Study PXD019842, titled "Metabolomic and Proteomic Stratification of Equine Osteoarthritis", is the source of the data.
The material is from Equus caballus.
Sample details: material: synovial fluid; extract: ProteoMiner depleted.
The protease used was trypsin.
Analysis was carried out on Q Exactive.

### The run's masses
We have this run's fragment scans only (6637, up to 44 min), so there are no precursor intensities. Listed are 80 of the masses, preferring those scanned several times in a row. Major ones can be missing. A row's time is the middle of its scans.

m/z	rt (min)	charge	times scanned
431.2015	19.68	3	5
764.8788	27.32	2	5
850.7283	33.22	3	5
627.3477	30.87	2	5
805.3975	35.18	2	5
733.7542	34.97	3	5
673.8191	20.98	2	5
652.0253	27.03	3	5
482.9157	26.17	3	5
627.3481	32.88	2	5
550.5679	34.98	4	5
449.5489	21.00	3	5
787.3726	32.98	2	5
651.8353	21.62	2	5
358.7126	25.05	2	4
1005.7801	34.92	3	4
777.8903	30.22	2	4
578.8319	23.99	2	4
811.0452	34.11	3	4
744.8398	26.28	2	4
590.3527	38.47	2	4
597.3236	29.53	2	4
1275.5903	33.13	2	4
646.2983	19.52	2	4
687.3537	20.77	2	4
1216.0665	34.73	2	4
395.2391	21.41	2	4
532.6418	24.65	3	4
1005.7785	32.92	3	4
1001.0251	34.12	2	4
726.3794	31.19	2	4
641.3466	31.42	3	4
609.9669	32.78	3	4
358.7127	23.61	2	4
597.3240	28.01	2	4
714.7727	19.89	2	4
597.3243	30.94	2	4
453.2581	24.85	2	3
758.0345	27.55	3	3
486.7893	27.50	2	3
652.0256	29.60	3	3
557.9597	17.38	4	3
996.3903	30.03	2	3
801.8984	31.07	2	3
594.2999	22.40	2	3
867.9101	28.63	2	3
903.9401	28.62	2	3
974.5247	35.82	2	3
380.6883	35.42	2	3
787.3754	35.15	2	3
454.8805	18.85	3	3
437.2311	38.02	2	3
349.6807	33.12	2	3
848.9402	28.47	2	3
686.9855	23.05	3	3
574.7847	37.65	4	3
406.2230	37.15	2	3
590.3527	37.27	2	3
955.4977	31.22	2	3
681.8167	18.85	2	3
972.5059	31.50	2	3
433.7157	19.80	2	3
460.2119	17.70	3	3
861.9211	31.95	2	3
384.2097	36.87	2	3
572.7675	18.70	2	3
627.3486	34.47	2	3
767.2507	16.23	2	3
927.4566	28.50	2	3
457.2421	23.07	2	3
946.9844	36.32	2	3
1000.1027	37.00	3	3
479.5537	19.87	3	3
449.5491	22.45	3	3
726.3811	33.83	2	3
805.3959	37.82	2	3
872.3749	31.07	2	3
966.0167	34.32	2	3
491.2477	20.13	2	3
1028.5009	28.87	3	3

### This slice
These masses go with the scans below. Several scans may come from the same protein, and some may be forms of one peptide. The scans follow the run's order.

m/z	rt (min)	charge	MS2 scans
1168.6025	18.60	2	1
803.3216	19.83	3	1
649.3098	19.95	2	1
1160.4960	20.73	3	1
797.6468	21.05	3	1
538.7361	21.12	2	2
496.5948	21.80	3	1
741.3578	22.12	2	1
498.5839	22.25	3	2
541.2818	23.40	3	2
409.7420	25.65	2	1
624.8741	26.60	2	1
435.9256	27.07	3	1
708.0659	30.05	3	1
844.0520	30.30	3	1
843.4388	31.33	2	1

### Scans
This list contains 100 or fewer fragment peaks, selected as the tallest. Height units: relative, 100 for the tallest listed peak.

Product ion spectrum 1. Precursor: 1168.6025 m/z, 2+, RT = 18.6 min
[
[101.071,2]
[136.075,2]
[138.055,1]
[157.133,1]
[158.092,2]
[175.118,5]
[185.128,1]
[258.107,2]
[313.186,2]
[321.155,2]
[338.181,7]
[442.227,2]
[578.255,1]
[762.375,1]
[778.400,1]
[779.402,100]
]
Peptide matches:
  HLYAFFPRPHGDMHSLVRR 35%
Assigned peaks:
- 136.075: imm(Y)
- 158.092: y1-NH3
- 175.118: y1
- 338.181: internal-HSL
- 779.402: b6

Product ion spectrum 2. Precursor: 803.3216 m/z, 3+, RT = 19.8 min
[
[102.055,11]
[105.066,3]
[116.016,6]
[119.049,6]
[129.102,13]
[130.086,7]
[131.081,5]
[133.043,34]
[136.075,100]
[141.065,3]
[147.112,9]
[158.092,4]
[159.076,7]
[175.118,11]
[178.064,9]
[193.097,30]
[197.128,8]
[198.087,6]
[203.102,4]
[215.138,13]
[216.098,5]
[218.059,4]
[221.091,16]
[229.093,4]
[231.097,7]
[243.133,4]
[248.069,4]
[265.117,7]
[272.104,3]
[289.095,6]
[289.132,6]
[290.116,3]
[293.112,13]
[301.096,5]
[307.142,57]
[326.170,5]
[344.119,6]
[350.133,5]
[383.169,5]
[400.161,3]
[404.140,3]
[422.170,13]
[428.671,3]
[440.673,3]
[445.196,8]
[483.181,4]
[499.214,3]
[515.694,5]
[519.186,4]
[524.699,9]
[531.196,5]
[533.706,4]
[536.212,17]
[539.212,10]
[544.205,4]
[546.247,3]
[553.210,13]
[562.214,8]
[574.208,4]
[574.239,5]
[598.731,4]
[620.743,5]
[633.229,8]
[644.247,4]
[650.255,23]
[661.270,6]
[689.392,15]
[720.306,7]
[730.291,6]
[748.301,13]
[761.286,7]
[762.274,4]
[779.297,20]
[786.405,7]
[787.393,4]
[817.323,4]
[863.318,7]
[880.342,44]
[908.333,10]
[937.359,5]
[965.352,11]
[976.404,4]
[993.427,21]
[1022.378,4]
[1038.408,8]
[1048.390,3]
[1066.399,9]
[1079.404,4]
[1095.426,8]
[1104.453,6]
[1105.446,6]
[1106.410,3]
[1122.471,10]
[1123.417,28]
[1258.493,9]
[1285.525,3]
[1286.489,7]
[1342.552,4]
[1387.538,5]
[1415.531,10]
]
Peptide matches:
  C[Carbamidomethyl]QRESSC[Carbamidomethyl]GTGYELTENNDC[Carbamidomethyl]K 99%
Assigned peaks:
- 102.055: imm(E)
- 129.102: y1-H2O
- 130.086: y1-NH3
- 131.081: internal-GT-CO
- 133.043: a1
- 136.075: imm(Y)
- 141.065: internal-GT-H2O
- 147.112: y1
- 159.076: internal-GT
- 193.097: internal-GY-CO
- 197.128: internal-LT-H2O
- 198.087: internal-GTG-H2O
- 203.102: internal-TE-CO
- 215.138: internal-LT
- 216.098: internal-GTG
- 218.059: internal-C[Carbamidomethyl]G
- 221.091: internal-GY
- 229.093: internal-NN
- 231.097: internal-TE
- 243.133: internal-EL
- 248.069: internal-SC[Carbamidomethyl]
- 265.117: internal-YE-CO
- 289.095: b2
- 289.132: y2-H2O
- 290.116: y2-NH3
- 293.112: internal-YE
- 307.142: y2
- 344.119: internal-NND
- 350.133: internal-GYE
- 422.170: y3
- 440.673: y7^2+
- 445.196: b3
- 483.181: b8^2+
- 519.186: y4-NH3
- 524.699: b9-H2O^2+
- 533.706: b9^2+
- 536.212: y4
- 546.247: a4
- 553.210: b10-H2O^2+
- 562.214: b10^2+
- 574.239: b4
- 633.229: y5-NH3
- 644.247: b5-NH3
- 650.255: y5
- 661.270: b5
- 720.306: a6
- 730.291: b6-H2O
- 748.301: b6
- 761.286: y6-H2O
- 762.274: y6-NH3
- 779.297: y6
- 863.318: y7-NH3
- 880.342: y7
- 908.333: b7
- 937.359: a8
- 965.352: b8
- 976.404: y8-NH3
- 993.427: y8
- 1038.408: a9
- 1048.390: b9-H2O
- 1066.399: b9
- 1095.426: a10
- 1104.453: y9-H2O
- 1105.446: y9-NH3
- 1122.471: y9
- 1123.417: b10
- 1258.493: a11
- 1285.525: y10
- 1286.489: b11
- 1342.552: y11
- 1387.538: a12
- 1415.531: b12

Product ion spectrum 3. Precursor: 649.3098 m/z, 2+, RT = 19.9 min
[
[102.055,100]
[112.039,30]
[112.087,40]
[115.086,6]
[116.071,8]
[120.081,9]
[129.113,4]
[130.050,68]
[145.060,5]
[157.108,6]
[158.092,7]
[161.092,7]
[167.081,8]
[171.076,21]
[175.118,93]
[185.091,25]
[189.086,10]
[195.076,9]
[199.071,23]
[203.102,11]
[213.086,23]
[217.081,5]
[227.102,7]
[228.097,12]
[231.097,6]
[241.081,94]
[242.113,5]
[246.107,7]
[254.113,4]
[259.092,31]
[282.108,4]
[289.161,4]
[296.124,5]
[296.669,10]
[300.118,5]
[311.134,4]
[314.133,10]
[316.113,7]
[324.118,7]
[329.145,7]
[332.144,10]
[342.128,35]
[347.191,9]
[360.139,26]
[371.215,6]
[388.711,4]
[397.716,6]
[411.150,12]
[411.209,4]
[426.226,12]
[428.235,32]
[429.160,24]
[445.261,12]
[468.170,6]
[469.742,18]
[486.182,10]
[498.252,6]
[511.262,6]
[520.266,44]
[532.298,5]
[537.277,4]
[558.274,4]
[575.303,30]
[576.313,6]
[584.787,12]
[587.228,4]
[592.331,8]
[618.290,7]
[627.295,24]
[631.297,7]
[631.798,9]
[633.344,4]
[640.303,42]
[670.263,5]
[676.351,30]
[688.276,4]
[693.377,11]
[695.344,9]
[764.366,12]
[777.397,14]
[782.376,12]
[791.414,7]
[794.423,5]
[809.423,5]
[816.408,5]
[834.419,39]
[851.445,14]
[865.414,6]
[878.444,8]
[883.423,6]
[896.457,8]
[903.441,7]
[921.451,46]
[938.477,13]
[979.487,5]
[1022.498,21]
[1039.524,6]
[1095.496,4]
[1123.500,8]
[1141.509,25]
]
Peptide matches:
  [Acetyl]-SETSGTTFGGRR 99%
Assigned peaks:
- 102.055: a1
- 112.087: imm(R-NH3)
- 120.081: imm(F)
- 129.113: imm(R)
- 130.050: b1
- 145.060: internal-SG
- 157.108: y1-H2O
- 158.092: y1-NH3
- 161.092: internal-TS-CO
- 171.076: internal-TS-H2O
- 175.118: y1
- 185.091: internal-TT-H2O
- 189.086: internal-TS
- 203.102: internal-TT
- 228.097: internal-TSG-H2O
- 231.097: a2
- 241.081: b2-H2O
- 246.107: internal-TSG
- 259.092: b2
- 332.144: a3
- 342.128: b3-H2O
- 347.191: y6^2+
- 360.139: b3
- 371.215: y3-NH3
- 388.711: y7-H2O^2+
- 397.716: y7^2+
- 426.226: y8^2+
- 428.235: y4-NH3
- 429.160: b4-H2O
- 445.261: y4
- 469.742: y9^2+
- 486.182: b5-H2O
- 511.262: y10-H2O^2+
- 520.266: y10^2+
- 575.303: y5-NH3
- 584.787: y11^2+
- 587.228: b6-H2O
- 592.331: y5
- 640.303: prec-H2O^2+
- 676.351: y6-NH3
- 688.276: b7-H2O
- 693.377: y6
- 777.397: y7-NH3
- 794.423: y7
- 834.419: y8-NH3
- 851.445: y8
- 921.451: y9-NH3
- 938.477: y9
- 1022.498: y10-NH3
- 1039.524: y10
- 1095.496: a11
- 1123.500: b11

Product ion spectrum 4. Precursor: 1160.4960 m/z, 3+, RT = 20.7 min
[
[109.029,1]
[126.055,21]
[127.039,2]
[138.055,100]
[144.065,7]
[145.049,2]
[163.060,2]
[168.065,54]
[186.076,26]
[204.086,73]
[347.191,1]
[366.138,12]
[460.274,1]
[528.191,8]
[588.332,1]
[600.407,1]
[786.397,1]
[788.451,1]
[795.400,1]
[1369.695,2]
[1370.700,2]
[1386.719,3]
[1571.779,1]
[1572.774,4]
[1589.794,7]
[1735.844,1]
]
Peptide matches:
  QELN[Glycan:HexNAc4Hex7Fuc1]NSLQLAEK 90%
Assigned peaks:
- 138.055: oxonium HexNAc fragment
- 144.065: oxonium HexNAc fragment
- 168.065: oxonium HexNAc-2H2O
- 186.076: oxonium HexNAc-H2O
- 204.086: oxonium HexNAc
- 347.191: y3
- 366.138: oxonium HexHexNAc
- 460.274: y4
- 528.191: oxonium Hex2HexNAc
- 588.332: y5
- 788.451: y7
- 795.400: Y1^2+
- 1386.719: Y0
- 1589.794: Y1
- 1735.844: Y1+Fuc

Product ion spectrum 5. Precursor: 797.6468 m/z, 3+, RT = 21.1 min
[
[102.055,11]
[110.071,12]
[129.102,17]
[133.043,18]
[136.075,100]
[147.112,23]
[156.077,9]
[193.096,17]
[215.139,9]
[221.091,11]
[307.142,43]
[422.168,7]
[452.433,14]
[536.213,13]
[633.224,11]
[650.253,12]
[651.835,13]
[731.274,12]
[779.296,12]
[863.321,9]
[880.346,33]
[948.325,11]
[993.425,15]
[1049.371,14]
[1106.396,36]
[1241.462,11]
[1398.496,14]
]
Relative to scan 2, the neutral mass is about 17.02 Da lighter. Recurring here: that scan's y1, y2, y3, y4, y5, y6, y7 and y8. Shifted by that mass: that scan's b6 to 731.274, b8 to 948.325, b9 to 1049.371, b10 to 1106.396, b12 to 1398.496.
Peptide matches:
  C[Carbamidomethyl]Q[Ammonia-loss]RESSC[Carbamidomethyl]GTGYELTENNDC[Carbamidomethyl]K 70%
Assigned peaks:
- 102.055: imm(E)
- 129.102: y1-H2O
- 133.043: a1
- 136.075: imm(Y)
- 147.112: y1
- 193.096: internal-GY-CO
- 215.139: internal-LT
- 221.091: internal-GY
- 307.142: y2
- 422.168: y3
- 536.213: y4
- 633.224: y5-NH3
- 650.253: y5
- 731.274: b6
- 779.296: y6
- 863.321: y7-NH3
- 880.346: y7
- 948.325: b8
- 993.425: y8
- 1049.371: b9
- 1106.396: b10
- 1398.496: b12

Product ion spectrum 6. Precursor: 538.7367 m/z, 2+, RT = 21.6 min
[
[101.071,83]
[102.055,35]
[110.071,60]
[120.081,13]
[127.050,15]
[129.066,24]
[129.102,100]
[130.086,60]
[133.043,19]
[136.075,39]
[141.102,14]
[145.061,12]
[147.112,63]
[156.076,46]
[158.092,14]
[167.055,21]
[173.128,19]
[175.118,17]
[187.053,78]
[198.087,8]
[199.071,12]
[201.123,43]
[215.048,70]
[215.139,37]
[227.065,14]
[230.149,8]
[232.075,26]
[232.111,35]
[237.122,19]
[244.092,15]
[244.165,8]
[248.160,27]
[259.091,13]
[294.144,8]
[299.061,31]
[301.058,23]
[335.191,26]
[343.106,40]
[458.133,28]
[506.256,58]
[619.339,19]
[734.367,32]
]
Peptide matches:
  C[Pyro-carbamidomethyl]AQDLGNSTK 75%
Assigned peaks:
- 101.071: imm(Q)
- 129.102: y1-H2O
- 130.086: y1-NH3
- 147.112: y1
- 187.053: a2
- 215.048: b2
- 230.149: y2-H2O
- 248.160: y2
- 335.191: y3
- 343.106: b3
- 458.133: b4
- 506.256: y5
- 619.339: y6
- 734.367: y7

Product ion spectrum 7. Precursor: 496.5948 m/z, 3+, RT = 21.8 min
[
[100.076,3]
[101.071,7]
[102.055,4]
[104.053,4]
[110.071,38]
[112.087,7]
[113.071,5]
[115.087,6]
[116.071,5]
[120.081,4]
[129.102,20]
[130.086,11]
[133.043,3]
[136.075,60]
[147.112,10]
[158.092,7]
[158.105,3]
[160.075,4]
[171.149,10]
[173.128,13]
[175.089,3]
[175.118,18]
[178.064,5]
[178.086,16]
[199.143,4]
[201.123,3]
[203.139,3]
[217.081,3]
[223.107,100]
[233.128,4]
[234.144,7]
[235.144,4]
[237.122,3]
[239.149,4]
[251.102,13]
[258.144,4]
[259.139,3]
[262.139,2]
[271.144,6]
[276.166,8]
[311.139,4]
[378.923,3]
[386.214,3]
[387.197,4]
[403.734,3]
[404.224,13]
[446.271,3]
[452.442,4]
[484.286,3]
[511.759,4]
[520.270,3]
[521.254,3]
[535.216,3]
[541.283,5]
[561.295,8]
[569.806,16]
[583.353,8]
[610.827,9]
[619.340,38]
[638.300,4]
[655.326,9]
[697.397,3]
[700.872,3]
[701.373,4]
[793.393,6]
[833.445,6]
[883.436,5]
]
Peptide matches:
  SYVVRLDNHQTR 99%
Assigned peaks:
- 101.071: imm(Q)
- 110.071: imm(H)
- 112.087: imm(R-NH3)
- 136.075: imm(Y)
- 158.092: y1-NH3
- 171.149: internal-VV-CO
- 175.118: y1
- 199.143: internal-VV
- 223.107: a2
- 251.102: b2
- 259.139: y2-NH3
- 262.139: y4-H2O^2+
- 271.144: y4^2+
- 276.166: y2
- 386.214: y3-H2O
- 387.197: y3-NH3
- 404.224: y3
- 484.286: internal-VRLD
- 511.759: y8-NH3^2+
- 520.270: y8^2+
- 541.283: y4
- 561.295: y9-NH3^2+
- 569.806: y9^2+
- 610.827: y10-NH3^2+
- 619.340: y10^2+
- 638.300: y5-NH3
- 655.326: y5
- 700.872: y11^2+
- 701.373: y11^2+ iso1
- 833.445: b7
- 883.436: y7

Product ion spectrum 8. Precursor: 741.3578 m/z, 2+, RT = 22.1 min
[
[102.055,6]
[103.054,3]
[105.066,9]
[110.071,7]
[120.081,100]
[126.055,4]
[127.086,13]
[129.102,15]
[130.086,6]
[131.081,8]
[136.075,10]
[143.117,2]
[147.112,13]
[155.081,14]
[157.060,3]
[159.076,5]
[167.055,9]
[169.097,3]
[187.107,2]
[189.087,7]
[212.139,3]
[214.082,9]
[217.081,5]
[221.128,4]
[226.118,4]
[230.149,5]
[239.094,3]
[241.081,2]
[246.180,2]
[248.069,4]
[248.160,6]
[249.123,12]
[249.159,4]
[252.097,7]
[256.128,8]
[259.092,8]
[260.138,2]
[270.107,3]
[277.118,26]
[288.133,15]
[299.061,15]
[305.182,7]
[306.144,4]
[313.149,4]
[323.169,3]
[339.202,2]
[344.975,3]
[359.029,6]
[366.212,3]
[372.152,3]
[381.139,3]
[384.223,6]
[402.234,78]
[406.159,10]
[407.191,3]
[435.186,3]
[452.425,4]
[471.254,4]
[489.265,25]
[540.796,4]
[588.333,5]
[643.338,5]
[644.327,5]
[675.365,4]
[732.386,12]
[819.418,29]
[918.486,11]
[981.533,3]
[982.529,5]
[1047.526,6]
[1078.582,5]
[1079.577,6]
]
Peptide matches:
  GTFEEVSGSVSPGTK 99%
Assigned peaks:
- 102.055: imm(E)
- 120.081: imm(F)
- 127.086: internal-PG-CO
- 129.102: y1-H2O
- 130.086: y1-NH3
- 131.081: a2
- 147.112: y1
- 155.081: internal-PG
- 159.076: b2
- 169.097: internal-VS-H2O
- 187.107: internal-VS
- 221.128: internal-TF-CO
- 230.149: y2-H2O
- 241.081: internal-EE-H2O
- 248.160: y2
- 249.123: internal-TF
- 256.128: internal-PGT
- 259.092: internal-EE
- 277.118: internal-FE
- 288.133: b3-H2O
- 305.182: y3
- 306.144: b3
- 384.223: y4-H2O
- 402.234: y4
- 406.159: internal-FEE
- 407.191: a4
- 435.186: b4
- 471.254: y5-H2O
- 489.265: y5
- 588.333: y6
- 675.365: y7
- 732.386: y8
- 819.418: y9
- 918.486: y10
- 1047.526: y11

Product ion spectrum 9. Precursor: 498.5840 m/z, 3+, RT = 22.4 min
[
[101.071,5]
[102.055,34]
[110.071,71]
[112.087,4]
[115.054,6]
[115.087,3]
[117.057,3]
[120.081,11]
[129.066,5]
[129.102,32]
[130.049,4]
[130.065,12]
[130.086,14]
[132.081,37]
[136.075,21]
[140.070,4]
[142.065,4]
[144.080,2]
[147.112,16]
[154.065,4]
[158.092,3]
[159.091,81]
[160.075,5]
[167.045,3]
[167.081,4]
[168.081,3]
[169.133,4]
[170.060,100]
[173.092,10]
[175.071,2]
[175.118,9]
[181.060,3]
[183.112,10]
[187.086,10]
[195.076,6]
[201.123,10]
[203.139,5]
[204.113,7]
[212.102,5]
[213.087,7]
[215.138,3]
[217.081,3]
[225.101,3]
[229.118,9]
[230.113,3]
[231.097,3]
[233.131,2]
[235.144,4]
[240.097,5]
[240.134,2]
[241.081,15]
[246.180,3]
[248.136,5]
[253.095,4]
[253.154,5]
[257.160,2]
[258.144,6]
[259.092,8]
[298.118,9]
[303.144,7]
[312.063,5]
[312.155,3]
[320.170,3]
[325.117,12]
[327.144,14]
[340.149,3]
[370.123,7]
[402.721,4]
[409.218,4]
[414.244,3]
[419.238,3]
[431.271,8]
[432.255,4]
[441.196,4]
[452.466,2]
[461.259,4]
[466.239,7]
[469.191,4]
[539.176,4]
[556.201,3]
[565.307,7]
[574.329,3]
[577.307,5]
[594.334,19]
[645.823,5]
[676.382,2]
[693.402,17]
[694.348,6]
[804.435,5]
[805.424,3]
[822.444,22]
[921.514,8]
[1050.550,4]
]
Peptide matches:
  WQEEVEVYRQK 99%
Assigned peaks:
- 101.071: imm(Q)
- 102.055: imm(E)
- 112.087: imm(R-NH3)
- 129.102: y1-H2O
- 130.086: y1-NH3
- 136.075: imm(Y)
- 147.112: y1
- 159.091: imm(W)
- 257.160: y2-H2O
- 258.144: y2-NH3
- 298.118: b2-NH3
- 402.721: y6-H2O^2+
- 414.244: y3-NH3
- 419.238: internal-VYR
- 431.271: y3
- 461.259: y7^2+
- 556.201: b4-NH3
- 577.307: y4-NH3
- 594.334: y4
- 645.823: y10-NH3^2+
- 676.382: y5-NH3
- 693.402: y5
- 804.435: y6-H2O
- 805.424: y6-NH3
- 822.444: y6
- 921.514: y7
- 1050.550: y8

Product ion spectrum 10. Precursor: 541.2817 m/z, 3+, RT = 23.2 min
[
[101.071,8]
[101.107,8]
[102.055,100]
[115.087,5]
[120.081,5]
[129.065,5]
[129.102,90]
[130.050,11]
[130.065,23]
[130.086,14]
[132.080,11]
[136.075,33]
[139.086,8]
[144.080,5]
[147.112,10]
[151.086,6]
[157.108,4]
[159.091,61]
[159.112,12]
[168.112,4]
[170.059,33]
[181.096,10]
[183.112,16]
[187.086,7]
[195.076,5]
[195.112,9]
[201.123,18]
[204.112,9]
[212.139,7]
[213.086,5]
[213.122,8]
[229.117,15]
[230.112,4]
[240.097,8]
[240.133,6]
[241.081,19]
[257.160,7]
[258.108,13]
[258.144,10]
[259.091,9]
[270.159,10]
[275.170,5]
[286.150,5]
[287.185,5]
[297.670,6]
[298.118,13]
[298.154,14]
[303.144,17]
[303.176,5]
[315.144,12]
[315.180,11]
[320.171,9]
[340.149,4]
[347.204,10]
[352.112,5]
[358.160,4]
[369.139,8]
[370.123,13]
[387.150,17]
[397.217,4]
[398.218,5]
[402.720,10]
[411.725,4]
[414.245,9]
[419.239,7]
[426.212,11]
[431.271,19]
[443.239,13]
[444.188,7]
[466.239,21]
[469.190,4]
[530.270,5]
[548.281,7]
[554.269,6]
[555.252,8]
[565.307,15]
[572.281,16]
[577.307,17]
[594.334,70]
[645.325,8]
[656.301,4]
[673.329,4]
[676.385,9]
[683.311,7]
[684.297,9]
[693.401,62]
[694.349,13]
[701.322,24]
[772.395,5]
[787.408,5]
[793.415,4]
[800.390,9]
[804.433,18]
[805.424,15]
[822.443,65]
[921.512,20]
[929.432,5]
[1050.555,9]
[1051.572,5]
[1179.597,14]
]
Against scan 9, the neutral mass is about 128.09 Da heavier. Recurring here: scan 9's y1, y3, y4, y5, y6, y7 and y8.
Peptide matches:
  KWQEEVEVYRQK 99%
Assigned peaks:
- 101.071: imm(Q)
- 101.107: a1
- 102.055: imm(E)
- 129.102: y1-H2O
- 130.086: y1-NH3
- 136.075: imm(Y)
- 147.112: y1
- 159.091: imm(W)
- 201.123: internal-EV-CO
- 229.117: internal-EV
- 230.112: internal-QE-CO
- 240.097: internal-QE-H2O
- 241.081: internal-EE-H2O
- 257.160: y2-H2O
- 258.108: internal-QE
- 258.144: y2-NH3
- 259.091: internal-EE
- 275.170: y2
- 287.185: a2
- 297.670: y4^2+
- 298.154: b2-NH3
- 315.144: internal-WQ
- 315.180: b2
- 320.171: internal-YR
- 340.149: internal-EEV-H2O
- 347.204: y5^2+
- 358.160: internal-EEV
- 369.139: internal-QEE-H2O
- 387.150: internal-QEE
- 402.720: y6-H2O^2+
- 411.725: y6^2+
- 414.245: y3-NH3
- 419.239: internal-VYR
- 426.212: b3-NH3
- 431.271: y3
- 443.239: b3
- 444.188: internal-WQE
- 548.281: internal-EVYR
- 554.269: b4-H2O
- 555.252: b4-NH3
- 572.281: b4
- 577.307: y4-NH3
- 594.334: y4
- 645.325: y10-H2O^2+
- 673.329: a5
- 683.311: b5-H2O
- 684.297: b5-NH3
- 693.401: y5
- 701.322: b5
- 772.395: a6
- 800.390: b6
- 804.433: y6-H2O
- 805.424: y6-NH3
- 822.443: y6
- 921.512: y7
- 929.432: b7
- 1050.555: y8
- 1179.597: y9

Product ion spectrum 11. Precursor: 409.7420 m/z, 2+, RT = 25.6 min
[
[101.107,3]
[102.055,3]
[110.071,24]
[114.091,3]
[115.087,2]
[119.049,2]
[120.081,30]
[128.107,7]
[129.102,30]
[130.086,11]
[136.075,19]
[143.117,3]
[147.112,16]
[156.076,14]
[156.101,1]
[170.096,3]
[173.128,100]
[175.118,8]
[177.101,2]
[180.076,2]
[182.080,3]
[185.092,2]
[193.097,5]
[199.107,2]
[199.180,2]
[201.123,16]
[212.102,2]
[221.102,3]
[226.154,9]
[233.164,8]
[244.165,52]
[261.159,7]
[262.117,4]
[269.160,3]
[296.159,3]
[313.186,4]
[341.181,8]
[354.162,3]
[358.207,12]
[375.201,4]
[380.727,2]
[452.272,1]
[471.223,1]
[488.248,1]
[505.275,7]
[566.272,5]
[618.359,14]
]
Peptide matches:
  SLLFNPK 99%
Assigned peaks:
- 101.107: imm(K)
- 120.081: imm(F)
- 129.102: y1-H2O
- 130.086: y1-NH3
- 147.112: y1
- 173.128: a2
- 201.123: b2
- 212.102: internal-NP
- 226.154: y2-H2O
- 233.164: internal-LF-CO
- 244.165: y2
- 261.159: internal-LF
- 262.117: internal-FN
- 341.181: y3-NH3
- 358.207: y3
- 375.201: internal-LFN
- 488.248: y4-NH3
- 505.275: y4
- 618.359: y5

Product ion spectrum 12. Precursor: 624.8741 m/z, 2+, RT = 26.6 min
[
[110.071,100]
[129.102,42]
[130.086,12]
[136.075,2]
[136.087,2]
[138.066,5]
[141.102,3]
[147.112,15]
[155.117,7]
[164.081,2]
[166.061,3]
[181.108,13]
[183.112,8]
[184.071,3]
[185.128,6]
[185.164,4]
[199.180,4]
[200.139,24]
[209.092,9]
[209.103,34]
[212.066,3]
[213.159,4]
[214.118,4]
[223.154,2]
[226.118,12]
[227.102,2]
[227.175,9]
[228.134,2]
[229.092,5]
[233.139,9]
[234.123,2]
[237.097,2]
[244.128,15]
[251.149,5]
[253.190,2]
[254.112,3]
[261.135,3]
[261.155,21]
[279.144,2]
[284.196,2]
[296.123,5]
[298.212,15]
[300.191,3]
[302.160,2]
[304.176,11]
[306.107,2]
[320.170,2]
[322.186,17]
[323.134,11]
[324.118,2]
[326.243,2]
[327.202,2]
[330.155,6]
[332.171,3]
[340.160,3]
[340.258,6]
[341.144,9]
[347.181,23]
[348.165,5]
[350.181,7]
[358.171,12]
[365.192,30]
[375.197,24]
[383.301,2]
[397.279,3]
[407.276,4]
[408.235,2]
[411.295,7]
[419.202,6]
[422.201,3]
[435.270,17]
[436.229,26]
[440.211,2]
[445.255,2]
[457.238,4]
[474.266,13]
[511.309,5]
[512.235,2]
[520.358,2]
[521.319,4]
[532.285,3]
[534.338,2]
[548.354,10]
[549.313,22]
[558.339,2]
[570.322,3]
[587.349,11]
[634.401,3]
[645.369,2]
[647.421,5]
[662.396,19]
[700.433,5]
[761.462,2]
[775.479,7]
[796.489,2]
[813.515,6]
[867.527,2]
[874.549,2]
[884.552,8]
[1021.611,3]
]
Peptide matches:
  NLHALILVNNK 99%
Assigned peaks:
- 110.071: imm(H)
- 129.102: y1-H2O
- 130.086: y1-NH3
- 147.112: y1
- 181.108: internal-HA-CO
- 185.128: internal-AL
- 185.164: internal-LV-CO
- 199.180: internal-LI-CO
- 200.139: a2
- 209.103: internal-HA
- 213.159: internal-LV
- 214.118: internal-VN
- 223.154: internal-LH-CO
- 227.175: internal-LI
- 228.134: b2
- 229.092: internal-NN
- 244.128: y2-NH3
- 251.149: internal-LH
- 261.155: y2
- 298.212: internal-ALI
- 322.186: internal-LHA
- 326.243: internal-ILV
- 327.202: internal-LVN
- 340.258: internal-LIL
- 347.181: b3-H2O
- 348.165: b3-NH3
- 358.171: y3-NH3
- 365.192: b3
- 375.197: y3
- 408.235: a4
- 411.295: internal-ALIL
- 419.202: b4-NH3
- 435.270: internal-LHAL
- 436.229: b4
- 457.238: y4-NH3
- 474.266: y4
- 511.309: y9^2+
- 521.319: a5
- 532.285: b5-NH3
- 549.313: b5
- 570.322: y5-NH3
- 587.349: y5
- 634.401: a6
- 645.369: b6-NH3
- 662.396: b6
- 700.433: y6
- 775.479: b7
- 796.489: y7-NH3
- 813.515: y7
- 867.527: y8-NH3
- 874.549: b8
- 884.552: y8
- 1021.611: y9

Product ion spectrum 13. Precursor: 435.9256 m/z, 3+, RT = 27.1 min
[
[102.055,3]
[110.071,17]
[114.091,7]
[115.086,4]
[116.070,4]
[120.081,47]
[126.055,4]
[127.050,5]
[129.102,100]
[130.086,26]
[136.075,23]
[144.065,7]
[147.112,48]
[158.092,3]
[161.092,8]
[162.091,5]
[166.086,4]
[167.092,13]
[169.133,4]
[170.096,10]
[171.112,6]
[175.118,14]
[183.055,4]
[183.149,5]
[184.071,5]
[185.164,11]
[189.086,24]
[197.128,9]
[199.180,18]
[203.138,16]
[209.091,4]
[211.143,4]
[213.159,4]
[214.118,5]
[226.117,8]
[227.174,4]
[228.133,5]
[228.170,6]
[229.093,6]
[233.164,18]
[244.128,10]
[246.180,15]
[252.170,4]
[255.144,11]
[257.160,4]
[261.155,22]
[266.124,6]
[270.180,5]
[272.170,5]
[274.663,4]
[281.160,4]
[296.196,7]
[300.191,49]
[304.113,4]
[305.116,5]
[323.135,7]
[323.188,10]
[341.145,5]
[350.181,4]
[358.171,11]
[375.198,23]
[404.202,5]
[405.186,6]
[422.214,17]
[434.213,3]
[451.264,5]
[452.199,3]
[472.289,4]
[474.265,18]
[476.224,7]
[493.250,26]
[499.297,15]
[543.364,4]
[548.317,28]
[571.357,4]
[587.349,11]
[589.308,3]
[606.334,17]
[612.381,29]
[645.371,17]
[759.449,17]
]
Compared with scan 12, this peptide measures about 57.02 Da heavier. The peaks in common include scan 12's b2, y1, y2, y3, y4 and y5. Shifted by that mass: that scan's b3 to 422.214, b4 to 493.250, b5 to 606.334.
Peptide matches:
  NLH[Carbamidomethyl]ALILVNNK 75%
  [Carbamidomethyl]-NLHALILVNNK 15%
Assigned peaks (first sequence):
- 110.071: imm(H)
- 129.102: y1-H2O
- 130.086: y1-NH3
- 147.112: y1
- 228.133: b2
- 244.128: y2-NH3
- 261.155: y2
- 358.171: y3-NH3
- 375.198: y3
- 404.202: b3-H2O
- 405.186: b3-NH3
- 422.214: b3
- 474.265: y4
- 476.224: b4-NH3
- 493.250: b4
- 587.349: y5
- 589.308: b5-NH3
- 606.334: b5

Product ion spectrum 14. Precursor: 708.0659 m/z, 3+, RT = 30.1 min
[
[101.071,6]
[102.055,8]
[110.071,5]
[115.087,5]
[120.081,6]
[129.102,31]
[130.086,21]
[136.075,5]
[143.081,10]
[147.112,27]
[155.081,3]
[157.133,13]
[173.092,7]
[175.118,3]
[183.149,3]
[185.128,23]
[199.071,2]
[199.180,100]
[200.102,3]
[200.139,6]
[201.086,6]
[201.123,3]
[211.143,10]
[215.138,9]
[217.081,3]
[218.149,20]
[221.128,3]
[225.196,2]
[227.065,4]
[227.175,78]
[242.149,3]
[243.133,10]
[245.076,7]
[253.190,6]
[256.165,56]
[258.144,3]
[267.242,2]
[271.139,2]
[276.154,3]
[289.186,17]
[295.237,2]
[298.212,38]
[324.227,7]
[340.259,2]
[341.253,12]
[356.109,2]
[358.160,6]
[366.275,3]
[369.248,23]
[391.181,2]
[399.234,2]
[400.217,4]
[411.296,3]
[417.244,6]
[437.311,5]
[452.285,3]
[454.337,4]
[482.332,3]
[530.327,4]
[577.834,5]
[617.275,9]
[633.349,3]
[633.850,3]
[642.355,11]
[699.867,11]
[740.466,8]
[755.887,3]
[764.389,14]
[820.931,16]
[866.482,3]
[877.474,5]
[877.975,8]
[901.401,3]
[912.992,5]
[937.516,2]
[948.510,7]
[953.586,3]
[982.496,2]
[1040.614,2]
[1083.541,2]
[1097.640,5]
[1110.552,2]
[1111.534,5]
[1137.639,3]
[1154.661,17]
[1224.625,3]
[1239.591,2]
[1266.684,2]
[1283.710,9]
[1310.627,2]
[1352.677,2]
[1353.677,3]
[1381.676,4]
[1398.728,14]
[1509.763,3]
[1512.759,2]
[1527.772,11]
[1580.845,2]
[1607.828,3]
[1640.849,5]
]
Peptide matches:
  LLAALLEDEGGSGRPLLQAAK 99%
Assigned peaks:
- 101.071: imm(Q)
- 102.055: imm(E)
- 115.087: internal-AA-CO
- 129.102: y1-H2O
- 130.086: y1-NH3
- 143.081: internal-AA
- 147.112: y1
- 157.133: internal-LA-CO
- 183.149: internal-PL-CO
- 185.128: internal-LA
- 199.180: a2
- 200.102: internal-QA
- 200.139: y2-H2O
- 201.123: y2-NH3
- 211.143: internal-PL
- 215.138: internal-LE-CO
- 217.081: internal-ED-CO
- 218.149: y2
- 227.065: internal-ED-H2O
- 227.175: b2
- 242.149: internal-LQ
- 243.133: internal-LE
- 245.076: internal-ED
- 256.165: internal-LAA
- 271.139: internal-QAA
- 289.186: y3
- 298.212: b3
- 324.227: internal-PLL
- 341.253: a4
- 358.160: internal-LED
- 369.248: b4
- 399.234: y4-H2O
- 400.217: y4-NH3
- 417.244: y4
- 452.285: internal-PLLQ
- 454.337: a5
- 482.332: b5
- 530.327: y5
- 577.834: y12^2+
- 633.349: y13-H2O^2+
- 633.850: y13-H2O^2+ iso1
- 642.355: y13^2+
- 699.867: y14^2+
- 740.466: y7
- 764.389: y15^2+
- 820.931: y16^2+
- 877.474: y17^2+
- 877.975: y17^2+ iso1
- 912.992: y18^2+
- 948.510: y19^2+
- 953.586: y9
- 1040.614: y10
- 1097.640: y11
- 1137.639: y12-NH3
- 1154.661: y12
- 1266.684: y13-NH3
- 1283.710: y13
- 1398.728: y14
- 1509.763: y15-H2O
- 1527.772: y15
- 1640.849: y16

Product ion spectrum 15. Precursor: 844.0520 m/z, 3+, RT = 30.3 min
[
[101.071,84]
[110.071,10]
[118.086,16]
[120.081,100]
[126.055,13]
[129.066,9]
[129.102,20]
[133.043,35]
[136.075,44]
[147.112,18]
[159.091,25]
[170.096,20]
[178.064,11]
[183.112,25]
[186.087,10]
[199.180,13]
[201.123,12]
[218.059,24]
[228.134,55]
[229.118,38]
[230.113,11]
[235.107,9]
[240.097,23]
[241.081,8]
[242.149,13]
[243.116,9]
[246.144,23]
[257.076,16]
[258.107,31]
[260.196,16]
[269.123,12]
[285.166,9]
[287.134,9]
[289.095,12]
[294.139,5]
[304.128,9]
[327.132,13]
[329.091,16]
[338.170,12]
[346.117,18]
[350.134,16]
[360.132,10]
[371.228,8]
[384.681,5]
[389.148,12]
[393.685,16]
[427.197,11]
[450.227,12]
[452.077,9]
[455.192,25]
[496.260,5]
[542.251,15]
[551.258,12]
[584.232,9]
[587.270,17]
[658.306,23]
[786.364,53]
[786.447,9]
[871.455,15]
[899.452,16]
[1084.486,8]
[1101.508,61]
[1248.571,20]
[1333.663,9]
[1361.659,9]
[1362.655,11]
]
Peptide matches:
  QRAAC[Carbamidomethyl]AQLSDFLQEYGTQGC[Carbamidomethyl]QV 90%
Assigned peaks:
- 101.071: a1
- 118.086: y1
- 120.081: imm(F)
- 133.043: imm(C(cam))
- 136.075: imm(Y)
- 183.112: internal-LS-H2O
- 186.087: internal-QG
- 201.123: internal-LS
- 218.059: internal-GC[Carbamidomethyl]
- 228.134: y2-H2O
- 229.118: y2-NH3
- 230.113: internal-TQ
- 240.097: internal-QE-H2O
- 242.149: internal-QL
- 246.144: y2
- 258.107: internal-QE
- 269.123: internal-GTQ-H2O
- 285.166: b2
- 287.134: internal-GTQ
- 289.095: internal-C[Carbamidomethyl]Q
- 294.139: b5^2+
- 346.117: internal-QGC[Carbamidomethyl]
- 350.134: internal-SDF
- 360.132: internal-C[Carbamidomethyl]AQ
- 384.681: b7-H2O^2+
- 389.148: y3-NH3
- 393.685: b7^2+
- 450.227: b8^2+
- 542.251: b10-H2O^2+
- 551.258: b10^2+
- 587.270: b5
- 658.306: b6
- 786.364: b7
- 871.455: a8
- 899.452: b8
- 1084.486: b10-NH3
- 1101.508: b10
- 1248.571: b11
- 1333.663: a12
- 1361.659: b12
- 1362.655: b12 iso1

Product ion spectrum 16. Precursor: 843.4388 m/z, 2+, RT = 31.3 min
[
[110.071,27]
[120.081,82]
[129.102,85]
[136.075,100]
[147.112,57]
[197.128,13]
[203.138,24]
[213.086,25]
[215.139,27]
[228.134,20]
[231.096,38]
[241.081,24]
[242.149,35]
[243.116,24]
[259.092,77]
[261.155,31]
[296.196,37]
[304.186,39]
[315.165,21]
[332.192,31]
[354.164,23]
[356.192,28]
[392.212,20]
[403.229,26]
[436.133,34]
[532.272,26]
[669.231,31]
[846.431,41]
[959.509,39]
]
Peptide matches:
  EELQNLINSLEAANK 99%
Assigned peaks:
- 129.102: y1-H2O
- 147.112: y1
- 231.096: a2
- 241.081: b2-H2O
- 259.092: b2
- 261.155: y2
- 315.165: y3-NH3
- 332.192: y3
- 354.164: b3-H2O
- 356.192: internal-LQN
- 403.229: y4
- 532.272: y5
- 846.431: y8
- 959.509: y9

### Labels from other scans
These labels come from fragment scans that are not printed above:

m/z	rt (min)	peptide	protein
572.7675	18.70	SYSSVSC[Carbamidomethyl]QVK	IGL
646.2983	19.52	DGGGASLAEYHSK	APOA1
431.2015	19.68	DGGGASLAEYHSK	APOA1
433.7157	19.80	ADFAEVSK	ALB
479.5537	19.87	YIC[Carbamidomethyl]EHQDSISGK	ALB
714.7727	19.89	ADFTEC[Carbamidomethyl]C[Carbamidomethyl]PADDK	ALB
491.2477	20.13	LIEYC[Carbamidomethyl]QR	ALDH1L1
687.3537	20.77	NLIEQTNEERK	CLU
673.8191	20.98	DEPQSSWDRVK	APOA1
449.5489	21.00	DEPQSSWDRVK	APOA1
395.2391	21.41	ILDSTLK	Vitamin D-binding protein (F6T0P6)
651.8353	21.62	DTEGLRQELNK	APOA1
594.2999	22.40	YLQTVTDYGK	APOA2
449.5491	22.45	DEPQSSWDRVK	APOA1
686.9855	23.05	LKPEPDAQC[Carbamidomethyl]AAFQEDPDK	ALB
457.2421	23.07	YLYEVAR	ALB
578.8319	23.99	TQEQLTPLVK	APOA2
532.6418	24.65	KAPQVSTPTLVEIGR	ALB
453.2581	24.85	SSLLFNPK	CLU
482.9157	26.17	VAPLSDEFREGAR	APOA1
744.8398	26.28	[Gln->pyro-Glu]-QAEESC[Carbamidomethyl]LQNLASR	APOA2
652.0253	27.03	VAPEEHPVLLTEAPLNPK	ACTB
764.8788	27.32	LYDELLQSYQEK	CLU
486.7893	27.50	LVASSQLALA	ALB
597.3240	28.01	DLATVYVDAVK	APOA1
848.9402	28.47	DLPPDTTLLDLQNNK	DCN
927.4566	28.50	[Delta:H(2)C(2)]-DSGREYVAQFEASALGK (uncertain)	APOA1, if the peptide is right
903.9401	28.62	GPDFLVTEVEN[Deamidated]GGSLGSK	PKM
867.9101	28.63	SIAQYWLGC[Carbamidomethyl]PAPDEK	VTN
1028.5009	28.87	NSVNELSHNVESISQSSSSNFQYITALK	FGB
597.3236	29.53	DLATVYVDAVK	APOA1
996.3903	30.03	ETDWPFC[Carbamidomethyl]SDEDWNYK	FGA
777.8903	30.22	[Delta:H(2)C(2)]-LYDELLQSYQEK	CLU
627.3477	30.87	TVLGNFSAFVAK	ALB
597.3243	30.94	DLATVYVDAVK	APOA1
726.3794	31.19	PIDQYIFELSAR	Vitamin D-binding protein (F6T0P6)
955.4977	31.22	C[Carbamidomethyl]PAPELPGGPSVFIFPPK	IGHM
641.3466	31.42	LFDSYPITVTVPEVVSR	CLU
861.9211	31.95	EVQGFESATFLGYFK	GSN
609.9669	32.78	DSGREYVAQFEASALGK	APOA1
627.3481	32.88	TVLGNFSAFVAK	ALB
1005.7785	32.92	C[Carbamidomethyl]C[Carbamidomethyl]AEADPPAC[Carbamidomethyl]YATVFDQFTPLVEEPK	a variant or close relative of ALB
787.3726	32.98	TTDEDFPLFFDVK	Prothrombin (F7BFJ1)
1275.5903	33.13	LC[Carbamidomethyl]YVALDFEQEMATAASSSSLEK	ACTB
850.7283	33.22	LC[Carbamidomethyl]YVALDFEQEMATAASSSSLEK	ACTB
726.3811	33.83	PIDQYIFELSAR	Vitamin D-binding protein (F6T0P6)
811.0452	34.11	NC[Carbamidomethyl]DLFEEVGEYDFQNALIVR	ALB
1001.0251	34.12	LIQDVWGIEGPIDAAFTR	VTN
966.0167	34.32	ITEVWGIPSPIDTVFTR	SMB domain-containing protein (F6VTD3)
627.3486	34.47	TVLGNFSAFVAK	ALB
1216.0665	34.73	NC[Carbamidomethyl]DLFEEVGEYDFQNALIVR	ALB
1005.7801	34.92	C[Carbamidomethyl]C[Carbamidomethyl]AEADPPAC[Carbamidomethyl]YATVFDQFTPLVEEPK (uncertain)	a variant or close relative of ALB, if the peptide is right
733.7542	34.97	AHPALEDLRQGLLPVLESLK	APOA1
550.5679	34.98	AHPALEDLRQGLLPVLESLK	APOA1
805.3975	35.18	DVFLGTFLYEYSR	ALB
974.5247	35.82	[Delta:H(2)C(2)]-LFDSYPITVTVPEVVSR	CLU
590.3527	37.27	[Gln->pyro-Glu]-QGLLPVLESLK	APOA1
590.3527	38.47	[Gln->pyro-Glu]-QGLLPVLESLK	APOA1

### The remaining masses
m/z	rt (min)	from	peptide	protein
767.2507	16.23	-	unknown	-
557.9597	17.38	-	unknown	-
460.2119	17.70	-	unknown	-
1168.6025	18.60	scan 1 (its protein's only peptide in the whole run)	HLYAFFPRPHGDMHSLVRR (only a guess)	TRIB3, if the peptide is right (rests on one peptide)
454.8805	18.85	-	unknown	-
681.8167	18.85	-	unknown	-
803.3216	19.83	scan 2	C[Carbamidomethyl]QRESSC[Carbamidomethyl]GTGYELTENNDC[Carbamidomethyl]K	FBLN1
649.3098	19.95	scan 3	[Acetyl]-SETSGTTFGGRR	F13A1
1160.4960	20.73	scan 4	QELN[Glycan:HexNAc4Hex7Fuc1]NSLQLAEK	CLU
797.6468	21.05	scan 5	C[Carbamidomethyl]Q[Ammonia-loss]RESSC[Carbamidomethyl]GTGYELTENNDC[Carbamidomethyl]K (uncertain)	FBLN1, if the peptide is right
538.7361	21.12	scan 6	C[Pyro-carbamidomethyl]AQDLGNSTK (uncertain)	TLN1, if the peptide is right
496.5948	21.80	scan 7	SYVVRLDNHQTR	C4a anaphylatoxin (A0A9L0R7H5)
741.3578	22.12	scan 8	GTFEEVSGSVSPGTK	FGA
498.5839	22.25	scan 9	WQEEVEVYRQK	APOA1
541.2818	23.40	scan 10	KWQEEVEVYRQK	APOA1
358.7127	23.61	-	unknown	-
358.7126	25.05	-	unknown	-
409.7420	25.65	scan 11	SLLFNPK	CLU
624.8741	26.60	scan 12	NLHALILVNNK	DCN
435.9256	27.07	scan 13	NLH[Carbamidomethyl]ALILVNNK (site uncertain)	DCN
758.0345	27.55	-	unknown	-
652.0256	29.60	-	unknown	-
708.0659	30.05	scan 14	LLAALLEDEGGSGRPLLQAAK	TLN1
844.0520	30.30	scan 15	QRAAC[Carbamidomethyl]AQLSDFLQEYGTQGC[Carbamidomethyl]QV	C4a anaphylatoxin (A0A9L0R7H5)
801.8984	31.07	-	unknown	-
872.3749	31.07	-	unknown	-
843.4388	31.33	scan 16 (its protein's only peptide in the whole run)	EELQNLINSLEAANK	COMMD8 (rests on one peptide)
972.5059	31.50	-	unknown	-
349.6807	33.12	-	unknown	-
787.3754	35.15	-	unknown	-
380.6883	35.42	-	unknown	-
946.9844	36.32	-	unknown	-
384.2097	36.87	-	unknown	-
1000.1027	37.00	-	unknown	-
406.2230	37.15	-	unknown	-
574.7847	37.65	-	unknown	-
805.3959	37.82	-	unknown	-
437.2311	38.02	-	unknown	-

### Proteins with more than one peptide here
- Scans 4 and 11: 2 peptides of Clusterin (CLU, Q29482). These scans cover residues 216-222 and 325-336 of its 449 residues.
- Scans 7 and 15: 2 peptides of C4a anaphylatoxin (LOC100059239, A0A9L0R7H5). These scans cover residues 1341-1352 and 1723-1744 of its 1744 residues.
- Scans 9 and 10: 2 peptides of Apolipoprotein A-I (APOA1, A0A9L0RR06). These scans cover residues 130-141 of its 251 residues.